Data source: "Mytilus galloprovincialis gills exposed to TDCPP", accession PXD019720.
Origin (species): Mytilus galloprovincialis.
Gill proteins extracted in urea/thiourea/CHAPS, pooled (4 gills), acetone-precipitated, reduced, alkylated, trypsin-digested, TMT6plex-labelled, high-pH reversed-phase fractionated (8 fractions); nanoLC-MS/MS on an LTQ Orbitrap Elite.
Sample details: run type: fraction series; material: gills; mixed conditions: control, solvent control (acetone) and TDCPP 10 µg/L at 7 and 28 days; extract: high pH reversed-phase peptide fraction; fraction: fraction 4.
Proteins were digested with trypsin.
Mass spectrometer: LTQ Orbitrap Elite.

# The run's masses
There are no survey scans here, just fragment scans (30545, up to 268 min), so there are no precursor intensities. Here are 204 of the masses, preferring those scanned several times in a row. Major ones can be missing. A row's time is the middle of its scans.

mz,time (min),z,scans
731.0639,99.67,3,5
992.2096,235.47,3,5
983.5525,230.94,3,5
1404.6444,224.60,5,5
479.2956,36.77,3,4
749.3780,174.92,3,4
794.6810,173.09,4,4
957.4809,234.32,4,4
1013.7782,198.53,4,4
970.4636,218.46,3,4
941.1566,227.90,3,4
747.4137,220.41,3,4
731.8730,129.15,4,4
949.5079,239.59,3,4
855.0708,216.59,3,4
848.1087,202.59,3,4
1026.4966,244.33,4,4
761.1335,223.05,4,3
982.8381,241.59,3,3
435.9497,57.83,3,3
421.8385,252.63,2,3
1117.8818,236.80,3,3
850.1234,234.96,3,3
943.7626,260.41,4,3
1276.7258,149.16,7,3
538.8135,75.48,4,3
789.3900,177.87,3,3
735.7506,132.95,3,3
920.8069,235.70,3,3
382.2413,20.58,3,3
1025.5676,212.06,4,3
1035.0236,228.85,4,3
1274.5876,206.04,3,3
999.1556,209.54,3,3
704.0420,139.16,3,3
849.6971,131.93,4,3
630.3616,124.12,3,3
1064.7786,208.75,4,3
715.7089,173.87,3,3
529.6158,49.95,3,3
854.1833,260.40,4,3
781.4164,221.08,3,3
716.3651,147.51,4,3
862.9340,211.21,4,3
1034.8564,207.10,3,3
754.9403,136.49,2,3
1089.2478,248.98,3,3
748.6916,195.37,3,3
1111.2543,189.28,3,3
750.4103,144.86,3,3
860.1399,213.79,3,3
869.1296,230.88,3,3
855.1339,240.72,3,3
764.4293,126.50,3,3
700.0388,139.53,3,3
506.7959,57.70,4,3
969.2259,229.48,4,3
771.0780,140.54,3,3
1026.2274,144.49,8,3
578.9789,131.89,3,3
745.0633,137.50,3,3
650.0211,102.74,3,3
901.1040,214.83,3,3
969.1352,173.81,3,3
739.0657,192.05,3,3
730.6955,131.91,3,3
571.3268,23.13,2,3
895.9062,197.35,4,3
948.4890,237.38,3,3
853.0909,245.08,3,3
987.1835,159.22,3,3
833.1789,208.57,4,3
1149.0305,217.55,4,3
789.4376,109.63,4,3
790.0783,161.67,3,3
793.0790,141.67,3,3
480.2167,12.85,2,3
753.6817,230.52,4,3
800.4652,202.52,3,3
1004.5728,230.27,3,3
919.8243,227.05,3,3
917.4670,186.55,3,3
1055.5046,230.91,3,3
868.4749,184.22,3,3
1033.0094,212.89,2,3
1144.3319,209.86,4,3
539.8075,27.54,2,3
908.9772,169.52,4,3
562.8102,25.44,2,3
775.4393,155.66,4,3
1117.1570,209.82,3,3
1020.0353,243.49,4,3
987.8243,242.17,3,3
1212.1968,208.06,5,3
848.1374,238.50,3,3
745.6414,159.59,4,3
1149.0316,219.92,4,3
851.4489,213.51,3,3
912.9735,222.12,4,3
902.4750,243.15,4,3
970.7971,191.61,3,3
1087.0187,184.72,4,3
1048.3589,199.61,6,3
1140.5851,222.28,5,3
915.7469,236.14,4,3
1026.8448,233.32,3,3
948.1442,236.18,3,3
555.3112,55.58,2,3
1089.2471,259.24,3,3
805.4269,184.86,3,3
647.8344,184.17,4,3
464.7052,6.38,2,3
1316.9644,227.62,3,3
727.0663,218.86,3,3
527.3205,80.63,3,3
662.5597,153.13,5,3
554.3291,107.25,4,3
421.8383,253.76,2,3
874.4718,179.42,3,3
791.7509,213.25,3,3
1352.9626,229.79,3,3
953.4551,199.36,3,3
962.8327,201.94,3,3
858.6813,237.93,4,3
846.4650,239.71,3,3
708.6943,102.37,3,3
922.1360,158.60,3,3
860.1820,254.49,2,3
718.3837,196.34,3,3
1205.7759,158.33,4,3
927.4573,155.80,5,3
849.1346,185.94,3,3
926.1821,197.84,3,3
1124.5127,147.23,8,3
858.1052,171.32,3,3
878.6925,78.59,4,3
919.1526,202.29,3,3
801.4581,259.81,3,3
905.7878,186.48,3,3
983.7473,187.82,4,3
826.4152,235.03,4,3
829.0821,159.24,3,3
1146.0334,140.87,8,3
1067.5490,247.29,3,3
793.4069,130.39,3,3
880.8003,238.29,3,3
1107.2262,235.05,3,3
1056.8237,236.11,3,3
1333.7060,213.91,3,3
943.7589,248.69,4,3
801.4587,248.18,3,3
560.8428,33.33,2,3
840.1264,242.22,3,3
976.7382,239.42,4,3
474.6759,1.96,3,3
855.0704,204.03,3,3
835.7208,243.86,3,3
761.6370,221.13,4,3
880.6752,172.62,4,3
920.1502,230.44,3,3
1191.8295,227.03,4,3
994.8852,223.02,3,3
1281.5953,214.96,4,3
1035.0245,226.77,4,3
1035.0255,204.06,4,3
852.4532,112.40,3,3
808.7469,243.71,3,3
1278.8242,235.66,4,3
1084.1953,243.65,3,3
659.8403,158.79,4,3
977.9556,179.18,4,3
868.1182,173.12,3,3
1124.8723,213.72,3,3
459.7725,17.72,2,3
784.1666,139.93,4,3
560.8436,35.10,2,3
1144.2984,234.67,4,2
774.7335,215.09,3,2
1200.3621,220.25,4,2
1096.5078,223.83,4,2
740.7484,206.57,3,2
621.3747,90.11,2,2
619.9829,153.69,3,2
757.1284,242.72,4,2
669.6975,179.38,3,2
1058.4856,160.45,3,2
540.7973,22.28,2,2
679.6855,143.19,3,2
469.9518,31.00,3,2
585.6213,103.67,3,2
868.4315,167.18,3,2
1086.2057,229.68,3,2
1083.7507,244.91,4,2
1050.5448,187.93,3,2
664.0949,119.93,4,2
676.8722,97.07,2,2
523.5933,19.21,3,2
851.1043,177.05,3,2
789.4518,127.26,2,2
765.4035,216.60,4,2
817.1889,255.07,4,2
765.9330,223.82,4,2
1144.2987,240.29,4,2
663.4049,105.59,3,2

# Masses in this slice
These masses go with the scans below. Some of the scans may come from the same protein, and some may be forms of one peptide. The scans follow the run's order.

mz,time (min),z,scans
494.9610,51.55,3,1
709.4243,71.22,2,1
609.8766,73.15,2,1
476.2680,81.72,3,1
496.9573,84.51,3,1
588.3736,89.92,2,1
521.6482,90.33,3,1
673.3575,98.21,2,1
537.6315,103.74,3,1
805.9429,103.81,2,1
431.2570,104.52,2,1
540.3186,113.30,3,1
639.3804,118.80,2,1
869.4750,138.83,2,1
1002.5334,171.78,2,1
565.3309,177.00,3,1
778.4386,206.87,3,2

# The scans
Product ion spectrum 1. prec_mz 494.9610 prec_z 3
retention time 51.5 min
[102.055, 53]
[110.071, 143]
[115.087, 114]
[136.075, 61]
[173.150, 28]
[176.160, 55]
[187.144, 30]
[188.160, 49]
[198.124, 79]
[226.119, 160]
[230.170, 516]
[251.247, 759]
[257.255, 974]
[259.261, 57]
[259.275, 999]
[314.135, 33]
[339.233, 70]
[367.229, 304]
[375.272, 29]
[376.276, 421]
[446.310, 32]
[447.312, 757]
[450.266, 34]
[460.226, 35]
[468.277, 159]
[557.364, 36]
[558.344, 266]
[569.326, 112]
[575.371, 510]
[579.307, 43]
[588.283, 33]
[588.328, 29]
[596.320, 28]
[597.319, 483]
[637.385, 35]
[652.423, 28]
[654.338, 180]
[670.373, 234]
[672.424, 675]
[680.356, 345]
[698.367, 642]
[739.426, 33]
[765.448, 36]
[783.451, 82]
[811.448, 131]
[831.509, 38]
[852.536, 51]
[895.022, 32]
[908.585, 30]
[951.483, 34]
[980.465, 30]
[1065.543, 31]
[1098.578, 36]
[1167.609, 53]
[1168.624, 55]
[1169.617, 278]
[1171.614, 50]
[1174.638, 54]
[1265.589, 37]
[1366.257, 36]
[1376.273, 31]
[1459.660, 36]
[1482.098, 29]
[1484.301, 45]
Call: (+229.16)-HTETLPQAK(+229.16)
Assignment confidence: 99%
From: Collagen, type VI, alpha (MGAL_10B022863, A0A8B6H779)
Peak identities: {"102.055": "immonium E", "110.071": "immonium H", "198.124": "internal-PQ-CO", "226.119": "internal-PQ", "230.170": "whole tag", "339.233": "a(1)", "367.229": "b(1)", "376.276": "y(1)", "447.312": "y(2)", "450.266": "b(2)-H2O", "468.277": "b(2)", "557.364": "y(3)-H2O", "558.344": "y(3)-NH3", "569.326": "a(3)", "575.371": "y(3)", "579.307": "b(3)-H2O", "597.319": "b(3)", "670.373": "a(4)", "672.424": "y(4)", "680.356": "b(4)-H2O", "698.367": "b(4)", "783.451": "a(5)", "811.448": "b(5)"}

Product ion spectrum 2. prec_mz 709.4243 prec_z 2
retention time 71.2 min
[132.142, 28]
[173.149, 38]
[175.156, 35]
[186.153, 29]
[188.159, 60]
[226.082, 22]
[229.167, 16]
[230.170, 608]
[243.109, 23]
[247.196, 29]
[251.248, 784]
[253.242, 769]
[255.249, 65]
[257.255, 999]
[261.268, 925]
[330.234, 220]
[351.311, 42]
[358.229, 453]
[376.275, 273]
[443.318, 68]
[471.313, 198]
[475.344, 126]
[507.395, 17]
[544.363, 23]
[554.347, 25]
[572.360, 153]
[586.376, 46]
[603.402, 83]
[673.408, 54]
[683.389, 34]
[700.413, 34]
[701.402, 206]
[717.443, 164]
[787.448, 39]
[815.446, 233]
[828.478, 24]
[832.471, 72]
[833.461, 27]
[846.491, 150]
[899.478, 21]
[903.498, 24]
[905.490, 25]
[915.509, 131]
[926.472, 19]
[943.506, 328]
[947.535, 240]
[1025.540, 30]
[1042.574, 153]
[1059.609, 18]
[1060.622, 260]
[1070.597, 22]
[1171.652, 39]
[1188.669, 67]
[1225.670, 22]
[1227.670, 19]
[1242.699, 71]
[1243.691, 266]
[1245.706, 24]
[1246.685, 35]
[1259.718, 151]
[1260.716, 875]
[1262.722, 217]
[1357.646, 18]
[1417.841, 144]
Call: (+229.16)-QLTENQVK(+229.16)
Assignment confidence: 99%
From: Serine/threonine-protein phosphatase (MGAL_10B063881, A0A8B6HGT0)
Peak identities: {"230.170": "whole tag", "330.234": "a(1)", "358.229": "b(1)", "376.275": "y(1)", "443.318": "a(2)", "471.313": "b(2)", "475.344": "y(2)", "544.363": "a(3)", "554.347": "b(3)-H2O", "572.360": "b(3)", "586.376": "y(3)-NH3", "603.402": "y(3)", "673.408": "a(4)", "683.389": "b(4)-H2O", "700.413": "precursor-H2O(2+)", "701.402": "b(4)", "717.443": "y(4)", "787.448": "a(5)", "815.446": "b(5)", "828.478": "y(5)-H2O", "846.491": "y(5)", "915.509": "a(6)", "926.472": "b(6)-NH3", "943.506": "b(6)", "947.535": "y(6)", "1025.540": "b(7)-NH3", "1042.574": "b(7)", "1060.622": "y(7)", "1417.841": "precursor"}

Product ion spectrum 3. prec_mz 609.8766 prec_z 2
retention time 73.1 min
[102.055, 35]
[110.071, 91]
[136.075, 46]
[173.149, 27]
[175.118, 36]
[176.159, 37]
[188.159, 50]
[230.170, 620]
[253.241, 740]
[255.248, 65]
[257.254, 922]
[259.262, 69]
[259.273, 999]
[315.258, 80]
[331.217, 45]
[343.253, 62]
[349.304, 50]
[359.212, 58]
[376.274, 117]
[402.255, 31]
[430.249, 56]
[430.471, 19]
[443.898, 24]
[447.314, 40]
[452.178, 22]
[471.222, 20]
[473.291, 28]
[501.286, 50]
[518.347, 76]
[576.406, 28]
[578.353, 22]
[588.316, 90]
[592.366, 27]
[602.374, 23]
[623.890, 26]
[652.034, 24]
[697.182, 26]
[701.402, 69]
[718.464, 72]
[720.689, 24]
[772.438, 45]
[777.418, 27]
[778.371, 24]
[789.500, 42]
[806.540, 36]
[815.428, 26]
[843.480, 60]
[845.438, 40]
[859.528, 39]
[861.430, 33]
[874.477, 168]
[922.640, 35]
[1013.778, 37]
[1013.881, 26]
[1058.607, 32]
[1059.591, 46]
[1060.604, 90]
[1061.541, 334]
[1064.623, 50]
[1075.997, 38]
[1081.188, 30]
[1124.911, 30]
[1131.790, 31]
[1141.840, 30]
Call: (+229.16)-EAASLAAK(+229.16)
Assignment confidence: 90%
From: Cyclin-dependent kinase 12/13 (MGAL_10B051525, A0A8B6H4K7)
Peak identities: {"102.055": "immonium E", "230.170": "whole tag", "331.217": "a(1)", "359.212": "b(1)", "376.274": "y(1)", "402.255": "a(2)", "430.249": "b(2)", "447.314": "y(2)", "473.291": "a(3)", "501.286": "b(3)", "518.347": "y(3)", "588.316": "b(4)", "701.402": "b(5)", "718.464": "y(5)", "772.438": "b(6)", "789.500": "y(6)", "843.480": "b(7)"}

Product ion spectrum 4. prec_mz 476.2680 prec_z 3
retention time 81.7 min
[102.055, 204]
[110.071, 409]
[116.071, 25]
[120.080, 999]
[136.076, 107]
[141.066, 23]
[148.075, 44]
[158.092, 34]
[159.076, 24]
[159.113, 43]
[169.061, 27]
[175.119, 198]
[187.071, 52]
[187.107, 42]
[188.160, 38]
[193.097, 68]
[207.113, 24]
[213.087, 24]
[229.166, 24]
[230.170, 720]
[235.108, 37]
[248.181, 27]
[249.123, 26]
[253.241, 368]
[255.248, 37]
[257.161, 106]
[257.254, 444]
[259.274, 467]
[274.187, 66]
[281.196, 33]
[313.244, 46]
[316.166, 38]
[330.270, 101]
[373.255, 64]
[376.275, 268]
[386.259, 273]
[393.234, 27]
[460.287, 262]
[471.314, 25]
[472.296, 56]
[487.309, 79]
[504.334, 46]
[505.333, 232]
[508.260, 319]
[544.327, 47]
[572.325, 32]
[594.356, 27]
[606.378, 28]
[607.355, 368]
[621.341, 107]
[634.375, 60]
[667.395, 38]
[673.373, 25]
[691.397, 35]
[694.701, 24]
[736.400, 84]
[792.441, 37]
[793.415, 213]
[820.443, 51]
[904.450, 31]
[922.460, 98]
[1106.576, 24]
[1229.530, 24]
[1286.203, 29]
Call: FK(+229.16)EGEFSVVR
Assignment confidence: 99%
From: Sorting nexin (MGAL_10B049361, A0A8B6E5I6)
Peak identities: {"102.055": "immonium E", "120.080": "immonium F", "158.092": "y(1)-NH3", "175.119": "y(1)", "230.170": "whole tag", "257.161": "y(2)-NH3", "274.187": "y(2)", "373.255": "y(3)", "460.287": "y(4)", "505.333": "b(2)", "544.327": "internal-K(+229.16)EG", "606.378": "a(3)", "607.355": "y(5)", "634.375": "b(3)", "673.373": "internal-K(+229.16)EGE", "691.397": "b(4)", "736.400": "y(6)", "792.441": "a(5)", "793.415": "y(7)", "820.443": "b(5)", "904.450": "y(8)-H2O", "922.460": "y(8)"}

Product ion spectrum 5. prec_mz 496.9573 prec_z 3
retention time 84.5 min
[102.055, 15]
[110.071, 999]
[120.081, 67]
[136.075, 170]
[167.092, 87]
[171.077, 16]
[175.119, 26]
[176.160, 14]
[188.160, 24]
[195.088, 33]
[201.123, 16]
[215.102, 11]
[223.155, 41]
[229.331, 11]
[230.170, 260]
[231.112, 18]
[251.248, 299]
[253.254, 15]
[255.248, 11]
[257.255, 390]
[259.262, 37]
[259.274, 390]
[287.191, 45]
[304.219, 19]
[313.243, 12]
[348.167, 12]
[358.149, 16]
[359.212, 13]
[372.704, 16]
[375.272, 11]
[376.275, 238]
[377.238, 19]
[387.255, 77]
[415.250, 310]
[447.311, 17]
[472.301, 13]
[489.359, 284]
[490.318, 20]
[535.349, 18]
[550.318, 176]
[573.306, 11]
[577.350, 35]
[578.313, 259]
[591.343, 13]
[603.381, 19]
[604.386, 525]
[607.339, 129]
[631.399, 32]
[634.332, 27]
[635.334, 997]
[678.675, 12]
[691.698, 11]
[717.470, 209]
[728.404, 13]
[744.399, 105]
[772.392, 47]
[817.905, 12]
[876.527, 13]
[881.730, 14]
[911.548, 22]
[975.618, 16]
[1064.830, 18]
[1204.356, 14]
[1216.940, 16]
Call: (+229.16)-GQYGHIDLK(+229.16)
Assignment confidence: 99%
From: Amine oxidase (MGAL_10B022250, A0A8B6CEB9)
Peak identities: {"110.071": "immonium H", "136.075": "immonium Y", "167.092": "internal-GH-CO", "195.088": "internal-GH", "230.170": "whole tag", "287.191": "b(1)", "358.149": "internal-YGH", "376.275": "y(1)", "387.255": "a(2)", "415.250": "b(2)", "489.359": "y(2)", "550.318": "a(3)", "578.313": "b(3)", "604.386": "y(3)", "607.339": "a(4)", "635.334": "b(4)", "717.470": "y(4)", "744.399": "a(5)", "772.392": "b(5)", "911.548": "y(6)"}

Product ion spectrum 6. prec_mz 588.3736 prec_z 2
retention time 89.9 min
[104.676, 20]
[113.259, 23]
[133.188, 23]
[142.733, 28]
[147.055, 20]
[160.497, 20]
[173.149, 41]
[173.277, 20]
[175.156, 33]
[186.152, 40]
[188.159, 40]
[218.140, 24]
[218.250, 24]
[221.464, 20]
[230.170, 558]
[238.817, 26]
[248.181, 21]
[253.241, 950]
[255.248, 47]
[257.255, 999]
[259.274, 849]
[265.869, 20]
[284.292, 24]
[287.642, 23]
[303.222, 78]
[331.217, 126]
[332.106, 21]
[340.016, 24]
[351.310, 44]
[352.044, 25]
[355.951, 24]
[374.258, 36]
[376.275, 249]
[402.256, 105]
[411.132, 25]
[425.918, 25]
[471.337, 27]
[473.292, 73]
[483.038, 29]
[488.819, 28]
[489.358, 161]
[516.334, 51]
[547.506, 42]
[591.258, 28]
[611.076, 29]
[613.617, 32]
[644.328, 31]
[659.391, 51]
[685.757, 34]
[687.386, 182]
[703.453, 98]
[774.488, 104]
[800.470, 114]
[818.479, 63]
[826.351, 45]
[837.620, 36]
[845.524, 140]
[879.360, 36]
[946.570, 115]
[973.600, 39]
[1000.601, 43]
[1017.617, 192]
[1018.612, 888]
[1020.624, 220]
Call: (+229.16)-TAADVLK(+229.16)
Assignment confidence: 95%
From: Collagen, type VI, alpha (MGAL_10B022863, A0A8B6H779)
Peak identities: {"230.170": "whole tag", "303.222": "a(1)", "331.217": "b(1)", "374.258": "a(2)", "376.275": "y(1)", "402.256": "b(2)", "473.292": "b(3)", "489.358": "y(2)", "659.391": "a(5)", "687.386": "b(5)", "703.453": "y(4)", "774.488": "y(5)", "800.470": "b(6)", "845.524": "y(6)"}

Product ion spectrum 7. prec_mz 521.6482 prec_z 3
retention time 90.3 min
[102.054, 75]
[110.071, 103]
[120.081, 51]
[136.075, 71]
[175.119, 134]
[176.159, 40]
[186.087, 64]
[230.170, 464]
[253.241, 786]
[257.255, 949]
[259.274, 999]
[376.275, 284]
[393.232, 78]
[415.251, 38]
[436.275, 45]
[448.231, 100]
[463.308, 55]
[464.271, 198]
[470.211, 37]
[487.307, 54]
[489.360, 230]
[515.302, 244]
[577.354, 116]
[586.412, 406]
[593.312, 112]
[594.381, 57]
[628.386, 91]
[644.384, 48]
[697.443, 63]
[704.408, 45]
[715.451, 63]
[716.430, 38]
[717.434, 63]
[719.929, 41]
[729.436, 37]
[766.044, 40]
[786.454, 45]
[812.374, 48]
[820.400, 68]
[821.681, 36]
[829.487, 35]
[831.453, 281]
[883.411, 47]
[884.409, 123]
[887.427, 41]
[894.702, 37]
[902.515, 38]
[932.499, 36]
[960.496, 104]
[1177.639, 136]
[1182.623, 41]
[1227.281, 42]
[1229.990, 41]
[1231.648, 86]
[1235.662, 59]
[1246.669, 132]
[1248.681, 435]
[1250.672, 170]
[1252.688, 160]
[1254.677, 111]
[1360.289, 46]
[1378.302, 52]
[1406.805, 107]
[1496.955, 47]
Call: (+229.16)-YALRDEPLK(+229.16)
Assignment confidence: 99%
From: Collagen, type VI, alpha (MGAL_10B022863, A0A8B6H779)
Peak identities: {"102.054": "immonium E", "136.075": "immonium Y", "230.170": "whole tag", "376.275": "y(1)", "393.232": "b(1)", "436.275": "a(2)", "464.271": "b(2)", "489.360": "y(2)", "577.354": "b(3)", "586.412": "y(3)", "697.443": "y(4)-H2O", "715.451": "y(4)", "716.430": "b(4)-NH3", "831.453": "b(5)-NH3", "960.496": "b(6)-NH3"}

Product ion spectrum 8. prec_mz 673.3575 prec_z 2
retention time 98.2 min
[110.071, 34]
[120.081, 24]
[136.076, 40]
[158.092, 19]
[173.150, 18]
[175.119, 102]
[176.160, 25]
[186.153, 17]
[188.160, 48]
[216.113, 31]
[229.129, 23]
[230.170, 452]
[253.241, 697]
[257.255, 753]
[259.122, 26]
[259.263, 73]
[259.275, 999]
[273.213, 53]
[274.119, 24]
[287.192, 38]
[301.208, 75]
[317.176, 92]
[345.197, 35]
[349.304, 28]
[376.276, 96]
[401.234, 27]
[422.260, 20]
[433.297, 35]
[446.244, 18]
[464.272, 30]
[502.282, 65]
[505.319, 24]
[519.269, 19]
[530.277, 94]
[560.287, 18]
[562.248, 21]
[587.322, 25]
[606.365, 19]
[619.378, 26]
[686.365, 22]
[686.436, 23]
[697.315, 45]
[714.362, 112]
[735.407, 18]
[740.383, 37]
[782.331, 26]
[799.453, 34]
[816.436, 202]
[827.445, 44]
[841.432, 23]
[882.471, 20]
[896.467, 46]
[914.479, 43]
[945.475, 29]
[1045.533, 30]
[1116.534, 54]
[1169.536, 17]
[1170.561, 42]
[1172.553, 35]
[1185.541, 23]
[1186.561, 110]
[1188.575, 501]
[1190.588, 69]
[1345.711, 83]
Call: (+229.16)-GNEPSISWAR
Assignment confidence: 90%
From: Amine oxidase (MGAL_10B022250, A0A8B6CEB9)
Peak identities: {"158.092": "y(1)-NH3", "175.119": "y(1)", "229.129": "y(2)-NH3", "230.170": "whole tag", "287.192": "b(1)", "401.234": "b(2)", "502.282": "a(3)", "519.269": "y(4)", "530.277": "b(3)", "686.365": "a(5)", "714.362": "b(5)", "799.453": "a(6)", "816.436": "y(7)", "827.445": "b(6)", "896.467": "b(7)-H2O", "914.479": "b(7)", "945.475": "y(8)", "1345.711": "precursor"}

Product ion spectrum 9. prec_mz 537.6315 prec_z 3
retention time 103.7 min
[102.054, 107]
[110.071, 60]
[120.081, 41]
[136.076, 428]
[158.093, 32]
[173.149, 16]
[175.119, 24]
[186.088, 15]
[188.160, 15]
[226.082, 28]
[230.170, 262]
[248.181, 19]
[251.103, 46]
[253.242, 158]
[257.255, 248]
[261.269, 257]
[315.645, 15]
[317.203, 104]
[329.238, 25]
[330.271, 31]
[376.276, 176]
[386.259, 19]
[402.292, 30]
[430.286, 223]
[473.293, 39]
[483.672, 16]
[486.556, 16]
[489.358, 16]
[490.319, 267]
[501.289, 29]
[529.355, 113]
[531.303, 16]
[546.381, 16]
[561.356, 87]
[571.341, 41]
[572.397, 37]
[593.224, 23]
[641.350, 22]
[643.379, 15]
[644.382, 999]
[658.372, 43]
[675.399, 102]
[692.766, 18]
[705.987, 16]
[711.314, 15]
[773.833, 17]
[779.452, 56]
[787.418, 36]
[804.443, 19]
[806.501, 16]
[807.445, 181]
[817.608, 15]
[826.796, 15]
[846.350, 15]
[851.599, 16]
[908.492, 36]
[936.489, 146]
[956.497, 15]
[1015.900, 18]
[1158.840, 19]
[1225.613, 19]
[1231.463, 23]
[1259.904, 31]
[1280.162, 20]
Call: (+229.16)-SLVDYENANK(+229.16)
Assignment confidence: 99%
From: Sorting nexin (MGAL_10B049361, A0A8B6E5I6)
Peak identities: {"102.054": "immonium E", "136.076": "immonium Y", "158.093": "internal-NA-CO", "186.088": "internal-NA", "230.170": "whole tag", "317.203": "b(1)", "376.276": "y(1)", "402.292": "a(2)", "430.286": "b(2)", "473.293": "y(2)-NH3", "490.319": "y(2)", "529.355": "b(3)", "561.356": "y(3)", "644.382": "b(4)", "658.372": "y(4)-NH3", "675.399": "y(4)", "779.452": "a(5)", "787.418": "y(5)-NH3", "804.443": "y(5)", "807.445": "b(5)", "908.492": "a(6)", "936.489": "b(6)"}

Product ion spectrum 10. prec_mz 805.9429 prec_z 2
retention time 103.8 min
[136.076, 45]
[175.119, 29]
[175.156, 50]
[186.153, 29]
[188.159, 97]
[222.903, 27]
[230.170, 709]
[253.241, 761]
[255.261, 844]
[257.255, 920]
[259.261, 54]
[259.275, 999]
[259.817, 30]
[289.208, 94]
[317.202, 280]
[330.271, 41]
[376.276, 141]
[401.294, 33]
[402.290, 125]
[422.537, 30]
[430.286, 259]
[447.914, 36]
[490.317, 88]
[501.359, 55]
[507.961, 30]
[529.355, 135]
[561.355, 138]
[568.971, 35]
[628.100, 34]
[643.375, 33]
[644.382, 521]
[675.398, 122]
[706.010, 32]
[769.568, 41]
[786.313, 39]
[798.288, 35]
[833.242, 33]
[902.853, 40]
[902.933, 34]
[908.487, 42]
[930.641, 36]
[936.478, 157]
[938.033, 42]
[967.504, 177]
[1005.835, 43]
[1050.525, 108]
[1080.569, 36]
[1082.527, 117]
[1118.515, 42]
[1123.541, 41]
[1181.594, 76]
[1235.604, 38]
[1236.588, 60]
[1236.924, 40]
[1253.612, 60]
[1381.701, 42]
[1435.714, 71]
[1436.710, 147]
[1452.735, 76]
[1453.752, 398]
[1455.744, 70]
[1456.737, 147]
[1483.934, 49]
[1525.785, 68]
The same neutral mass as scan 9, at another charge and at about the same time. The peaks in common include scan 9's b(2), b(3), b(4), b(6), y(1), y(2), y(3) and y(4).
Call: (+229.16)-SLVDYENANK(+229.16)
Assignment confidence: 99%
From: Sorting nexin (MGAL_10B049361, A0A8B6E5I6)
Peak identities: {"136.076": "immonium Y", "230.170": "whole tag", "289.208": "a(1)", "317.202": "b(1)", "376.276": "y(1)", "402.290": "a(2)", "430.286": "b(2)", "490.317": "y(2)", "501.359": "a(3)", "529.355": "b(3)", "561.355": "y(3)", "644.382": "b(4)", "675.398": "y(4)", "908.487": "a(6)", "936.478": "b(6)", "967.504": "y(6)", "1050.525": "b(7)", "1082.527": "y(7)", "1181.594": "y(8)", "1235.604": "b(9)"}

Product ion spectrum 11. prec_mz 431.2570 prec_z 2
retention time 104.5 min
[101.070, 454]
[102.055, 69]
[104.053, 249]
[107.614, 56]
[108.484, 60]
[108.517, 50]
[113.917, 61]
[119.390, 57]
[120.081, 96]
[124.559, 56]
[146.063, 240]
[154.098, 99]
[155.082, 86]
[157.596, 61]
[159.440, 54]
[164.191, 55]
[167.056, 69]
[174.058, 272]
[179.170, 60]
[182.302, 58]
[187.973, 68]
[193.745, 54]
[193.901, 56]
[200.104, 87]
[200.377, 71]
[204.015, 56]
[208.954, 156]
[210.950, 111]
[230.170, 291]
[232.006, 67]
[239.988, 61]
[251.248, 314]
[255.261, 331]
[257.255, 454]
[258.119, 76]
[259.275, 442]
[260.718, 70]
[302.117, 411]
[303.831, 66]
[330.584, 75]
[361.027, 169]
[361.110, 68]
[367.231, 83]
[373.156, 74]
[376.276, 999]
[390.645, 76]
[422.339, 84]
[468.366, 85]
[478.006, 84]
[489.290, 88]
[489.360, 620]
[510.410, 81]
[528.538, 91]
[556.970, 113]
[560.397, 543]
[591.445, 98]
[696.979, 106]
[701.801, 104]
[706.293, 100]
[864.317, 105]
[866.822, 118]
Call: unassigned

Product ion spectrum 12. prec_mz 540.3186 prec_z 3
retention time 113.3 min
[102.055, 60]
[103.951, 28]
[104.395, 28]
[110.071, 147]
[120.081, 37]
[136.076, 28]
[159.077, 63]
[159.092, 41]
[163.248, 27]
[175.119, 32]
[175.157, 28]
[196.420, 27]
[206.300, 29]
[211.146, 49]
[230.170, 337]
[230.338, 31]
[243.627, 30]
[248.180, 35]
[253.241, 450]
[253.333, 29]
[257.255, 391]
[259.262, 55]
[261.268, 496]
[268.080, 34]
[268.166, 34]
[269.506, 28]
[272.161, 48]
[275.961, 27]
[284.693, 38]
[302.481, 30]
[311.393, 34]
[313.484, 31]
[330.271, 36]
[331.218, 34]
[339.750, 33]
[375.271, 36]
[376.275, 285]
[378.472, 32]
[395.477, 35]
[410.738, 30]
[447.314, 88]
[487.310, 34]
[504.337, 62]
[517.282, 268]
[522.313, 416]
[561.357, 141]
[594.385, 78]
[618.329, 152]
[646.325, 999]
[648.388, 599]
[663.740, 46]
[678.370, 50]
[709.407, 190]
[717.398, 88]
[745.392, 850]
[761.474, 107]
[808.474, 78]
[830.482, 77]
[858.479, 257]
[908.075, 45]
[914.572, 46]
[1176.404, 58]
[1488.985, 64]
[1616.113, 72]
Call: (+229.16)-TADEVLLSGQK(+229.16)
Assignment confidence: 99%
From: Sorting nexin (MGAL_10B049361, A0A8B6E5I6)
Peak identities: {"102.055": "immonium E", "230.170": "whole tag", "331.218": "b(1)", "376.275": "y(1)", "487.310": "y(7)(2+)", "504.337": "y(2)", "517.282": "b(3)", "561.357": "y(3)", "618.329": "a(4)", "646.325": "b(4)", "648.388": "y(4)", "717.398": "a(5)", "745.392": "b(5)", "761.474": "y(5)", "830.482": "a(6)", "858.479": "b(6)"}

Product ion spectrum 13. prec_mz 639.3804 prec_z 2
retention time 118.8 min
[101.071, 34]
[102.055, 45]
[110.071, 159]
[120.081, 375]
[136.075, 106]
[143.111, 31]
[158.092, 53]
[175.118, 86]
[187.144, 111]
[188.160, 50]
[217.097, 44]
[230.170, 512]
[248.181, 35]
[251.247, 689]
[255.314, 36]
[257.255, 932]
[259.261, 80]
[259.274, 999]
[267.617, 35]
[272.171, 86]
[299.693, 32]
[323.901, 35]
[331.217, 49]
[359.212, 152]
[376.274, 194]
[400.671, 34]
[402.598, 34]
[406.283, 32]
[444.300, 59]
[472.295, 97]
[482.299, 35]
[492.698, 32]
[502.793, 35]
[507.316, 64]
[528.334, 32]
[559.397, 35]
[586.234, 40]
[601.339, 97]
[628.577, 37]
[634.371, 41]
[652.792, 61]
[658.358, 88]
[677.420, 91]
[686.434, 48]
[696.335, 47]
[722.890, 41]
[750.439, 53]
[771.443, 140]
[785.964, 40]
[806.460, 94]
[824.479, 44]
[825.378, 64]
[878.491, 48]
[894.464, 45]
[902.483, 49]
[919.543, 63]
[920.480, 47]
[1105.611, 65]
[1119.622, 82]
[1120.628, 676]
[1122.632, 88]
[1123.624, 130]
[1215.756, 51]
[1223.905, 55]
Call: (+229.16)-EIEGLMK(+229.16)
Assignment confidence: 98%
From: Amine oxidase (MGAL_10B022250, A0A8B6CEB9)
Peak identities: {"102.055": "immonium E", "230.170": "whole tag", "331.217": "a(1)", "359.212": "b(1)", "376.274": "y(1)", "444.300": "a(2)", "472.295": "b(2)", "507.316": "y(2)", "601.339": "b(3)", "658.358": "b(4)", "677.420": "y(4)", "771.443": "b(5)", "806.460": "y(5)", "902.483": "b(6)", "919.543": "y(6)"}

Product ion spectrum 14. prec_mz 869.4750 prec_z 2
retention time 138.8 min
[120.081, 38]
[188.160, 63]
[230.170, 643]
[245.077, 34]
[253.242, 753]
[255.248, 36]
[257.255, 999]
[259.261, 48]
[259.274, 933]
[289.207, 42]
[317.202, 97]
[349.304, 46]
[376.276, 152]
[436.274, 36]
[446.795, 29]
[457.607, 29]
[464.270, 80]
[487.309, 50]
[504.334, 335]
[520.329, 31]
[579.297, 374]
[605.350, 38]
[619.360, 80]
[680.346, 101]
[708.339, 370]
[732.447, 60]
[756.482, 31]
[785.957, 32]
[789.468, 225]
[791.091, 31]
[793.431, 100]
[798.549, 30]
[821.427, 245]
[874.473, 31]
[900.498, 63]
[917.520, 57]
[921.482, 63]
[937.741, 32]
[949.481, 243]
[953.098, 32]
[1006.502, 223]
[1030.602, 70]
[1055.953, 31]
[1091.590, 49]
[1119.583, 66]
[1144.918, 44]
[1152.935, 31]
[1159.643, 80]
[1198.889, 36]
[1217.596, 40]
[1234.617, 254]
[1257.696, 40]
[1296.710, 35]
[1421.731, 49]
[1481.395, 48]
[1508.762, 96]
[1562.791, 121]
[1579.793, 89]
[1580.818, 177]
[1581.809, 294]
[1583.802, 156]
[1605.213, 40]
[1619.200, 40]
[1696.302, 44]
Call: (+229.16)-SFDELQGLDQK(+229.16)
Assignment confidence: 99%
From: Collagen, type VI, alpha (MGAL_10B022863, A0A8B6H779)
Peak identities: {"120.081": "immonium F", "230.170": "whole tag", "289.207": "a(1)", "317.202": "b(1)", "376.276": "y(1)", "436.274": "a(2)", "464.270": "b(2)", "487.309": "y(2)-NH3", "504.334": "y(2)", "579.297": "b(3)", "619.360": "y(3)", "680.346": "a(4)", "708.339": "b(4)", "732.447": "y(4)", "789.468": "y(5)", "793.431": "a(5)", "821.427": "b(5)", "900.498": "y(6)-NH3", "917.520": "y(6)", "921.482": "a(6)", "949.481": "b(6)", "1006.502": "b(7)", "1030.602": "y(7)", "1091.590": "a(8)", "1119.583": "b(8)", "1159.643": "y(8)", "1217.596": "b(9)-NH3", "1234.617": "b(9)", "1421.731": "y(10)"}

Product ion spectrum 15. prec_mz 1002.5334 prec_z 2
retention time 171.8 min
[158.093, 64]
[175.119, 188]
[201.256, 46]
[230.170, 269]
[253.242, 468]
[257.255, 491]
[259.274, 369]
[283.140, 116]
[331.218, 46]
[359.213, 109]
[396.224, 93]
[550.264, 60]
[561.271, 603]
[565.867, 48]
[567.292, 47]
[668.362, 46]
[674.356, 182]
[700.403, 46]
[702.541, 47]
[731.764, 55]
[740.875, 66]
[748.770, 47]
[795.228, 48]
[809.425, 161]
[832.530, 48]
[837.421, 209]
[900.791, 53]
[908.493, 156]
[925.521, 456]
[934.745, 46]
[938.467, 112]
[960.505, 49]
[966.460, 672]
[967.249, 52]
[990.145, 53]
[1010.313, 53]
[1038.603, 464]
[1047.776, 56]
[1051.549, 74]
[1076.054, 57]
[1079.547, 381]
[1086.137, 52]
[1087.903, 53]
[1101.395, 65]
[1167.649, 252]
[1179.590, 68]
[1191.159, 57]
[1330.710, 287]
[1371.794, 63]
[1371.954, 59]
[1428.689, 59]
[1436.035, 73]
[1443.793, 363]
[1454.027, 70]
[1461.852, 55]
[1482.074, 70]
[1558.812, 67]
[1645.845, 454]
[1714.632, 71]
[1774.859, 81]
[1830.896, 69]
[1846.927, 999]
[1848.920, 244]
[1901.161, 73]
Call: (+229.16)-ESDLYELPGQLGNALR
Assignment confidence: 99%
From: Collagen, type VI, alpha (MGAL_10B022863, A0A8B6H779)
Peak identities: {"158.093": "y(1)-NH3", "175.119": "y(1)", "230.170": "whole tag", "283.140": "internal-PGQ", "331.218": "a(1)", "359.213": "b(1)", "396.224": "internal-LPGQ", "561.271": "b(3)", "567.292": "internal-PGQLGN", "674.356": "b(4)", "809.425": "a(5)", "837.421": "b(5)", "908.493": "y(9)-NH3", "925.521": "y(9)", "938.467": "a(6)", "966.460": "b(6)", "1038.603": "y(10)", "1051.549": "a(7)", "1079.547": "b(7)", "1167.649": "y(11)", "1330.710": "y(12)", "1443.793": "y(13)", "1558.812": "y(14)"}

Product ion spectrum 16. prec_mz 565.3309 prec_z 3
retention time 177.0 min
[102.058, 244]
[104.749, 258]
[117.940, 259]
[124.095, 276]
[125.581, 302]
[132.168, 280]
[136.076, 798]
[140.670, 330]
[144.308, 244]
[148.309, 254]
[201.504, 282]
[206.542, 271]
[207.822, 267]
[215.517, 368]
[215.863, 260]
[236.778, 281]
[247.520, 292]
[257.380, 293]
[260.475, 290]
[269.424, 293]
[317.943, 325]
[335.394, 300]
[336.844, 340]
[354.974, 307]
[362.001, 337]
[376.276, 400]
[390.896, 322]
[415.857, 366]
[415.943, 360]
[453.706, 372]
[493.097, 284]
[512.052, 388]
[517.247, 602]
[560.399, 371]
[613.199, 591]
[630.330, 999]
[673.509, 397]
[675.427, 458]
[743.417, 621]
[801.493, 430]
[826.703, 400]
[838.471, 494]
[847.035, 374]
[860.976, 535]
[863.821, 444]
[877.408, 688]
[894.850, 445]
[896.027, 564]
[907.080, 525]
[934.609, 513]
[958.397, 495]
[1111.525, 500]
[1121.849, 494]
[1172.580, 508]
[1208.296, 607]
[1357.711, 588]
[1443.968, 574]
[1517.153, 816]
Call: (+229.16)-DDGLLLYDAIK(+229.16)
Assignment confidence: 99%
From: Arachidonate 5-lipoxygenase (MGAL_10B085277, A0A8B6DH95)
Peak identities: {"136.076": "immonium Y", "376.276": "y(1)", "517.247": "b(3)", "560.399": "y(3)", "630.330": "b(4)", "675.427": "y(4)", "743.417": "b(5)"}

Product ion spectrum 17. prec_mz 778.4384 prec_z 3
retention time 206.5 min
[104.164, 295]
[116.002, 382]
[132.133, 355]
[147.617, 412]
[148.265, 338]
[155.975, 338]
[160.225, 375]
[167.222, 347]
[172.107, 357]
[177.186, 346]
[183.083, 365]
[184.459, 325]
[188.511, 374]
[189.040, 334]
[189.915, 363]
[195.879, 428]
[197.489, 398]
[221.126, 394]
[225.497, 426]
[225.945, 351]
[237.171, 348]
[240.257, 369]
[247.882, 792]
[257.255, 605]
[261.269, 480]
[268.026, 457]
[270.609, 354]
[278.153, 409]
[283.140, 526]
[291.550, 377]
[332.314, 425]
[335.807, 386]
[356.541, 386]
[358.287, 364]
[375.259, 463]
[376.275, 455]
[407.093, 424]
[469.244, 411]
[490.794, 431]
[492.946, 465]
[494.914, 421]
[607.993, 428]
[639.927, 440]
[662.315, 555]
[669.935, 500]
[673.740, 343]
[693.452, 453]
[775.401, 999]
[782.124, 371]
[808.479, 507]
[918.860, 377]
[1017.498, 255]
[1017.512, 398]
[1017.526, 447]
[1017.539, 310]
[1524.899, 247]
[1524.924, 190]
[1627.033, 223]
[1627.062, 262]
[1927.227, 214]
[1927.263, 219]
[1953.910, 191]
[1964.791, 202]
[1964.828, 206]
Call: (+229.16)-SESELLELPGQIDFGLK(+229.16)
Assignment confidence: 85%
Competing matches: another sequence or form [15%]
From: Collagen, type VI, alpha (MGAL_10B022863, A0A8B6H779)
Peak identities: {"376.275": "y(1)", "662.315": "b(4)", "693.452": "y(4)", "775.401": "b(5)", "808.479": "y(5)", "1017.526": "b(7)"}

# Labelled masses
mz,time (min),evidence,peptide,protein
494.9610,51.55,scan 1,(+229.16)-HTETLPQAK(+229.16),"Collagen, type VI, alpha (A0A8B6H779)"
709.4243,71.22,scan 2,(+229.16)-QLTENQVK(+229.16),Serine/threonine-protein phosphatase (A0A8B6HGT0)
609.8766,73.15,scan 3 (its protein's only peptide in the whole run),(+229.16)-EAASLAAK(+229.16),Cyclin-dependent kinase 12/13 (A0A8B6H4K7) (rests on one peptide)
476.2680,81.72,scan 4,FK(+229.16)EGEFSVVR,Sorting nexin (A0A8B6E5I6)
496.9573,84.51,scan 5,(+229.16)-GQYGHIDLK(+229.16),Amine oxidase (A0A8B6CEB9)
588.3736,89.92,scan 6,(+229.16)-TAADVLK(+229.16),"Collagen, type VI, alpha (A0A8B6H779)"
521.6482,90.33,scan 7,(+229.16)-YALRDEPLK(+229.16),"Collagen, type VI, alpha (A0A8B6H779)"
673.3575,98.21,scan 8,(+229.16)-GNEPSISWAR,Amine oxidase (A0A8B6CEB9)
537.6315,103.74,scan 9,(+229.16)-SLVDYENANK(+229.16),Sorting nexin (A0A8B6E5I6)
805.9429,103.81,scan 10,(+229.16)-SLVDYENANK(+229.16),Sorting nexin (A0A8B6E5I6)
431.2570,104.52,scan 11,unlabelled,-
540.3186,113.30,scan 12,(+229.16)-TADEVLLSGQK(+229.16),Sorting nexin (A0A8B6E5I6)
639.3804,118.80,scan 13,(+229.16)-EIEGLMK(+229.16),Amine oxidase (A0A8B6CEB9)
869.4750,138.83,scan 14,(+229.16)-SFDELQGLDQK(+229.16),"Collagen, type VI, alpha (A0A8B6H779)"
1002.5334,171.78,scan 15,(+229.16)-ESDLYELPGQLGNALR,"Collagen, type VI, alpha (A0A8B6H779)"
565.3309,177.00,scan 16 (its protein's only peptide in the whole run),(+229.16)-DDGLLLYDAIK(+229.16),Arachidonate 5-lipoxygenase (A0A8B6DH95) (rests on one peptide)
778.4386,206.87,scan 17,(+229.16)-SESELLELPGQIDFGLK(+229.16),"Collagen, type VI, alpha (A0A8B6H779)"

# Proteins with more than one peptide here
- Scans 1, 6, 7, 14, 15 and 17: 6 peptides of Collagen, type VI, alpha (MGAL_10B022863, A0A8B6H779). These scans cover residues 4573-4583, 4876-4884, 5085-5100, 5303-5319, 5479-5487 and 6347-6353 of its 6443 residues.
- Scans 4, 9, 10 and 12: 3 peptides of Sorting nexin (MGAL_10B049361, A0A8B6E5I6). These scans cover residues 94-103, 229-239 and 357-366 of its 447 residues.
- Scans 5, 8 and 13: 3 peptides of Amine oxidase (MGAL_10B022250, A0A8B6CEB9). These scans cover residues 54-62, 77-83 and 642-651 of its 800 residues.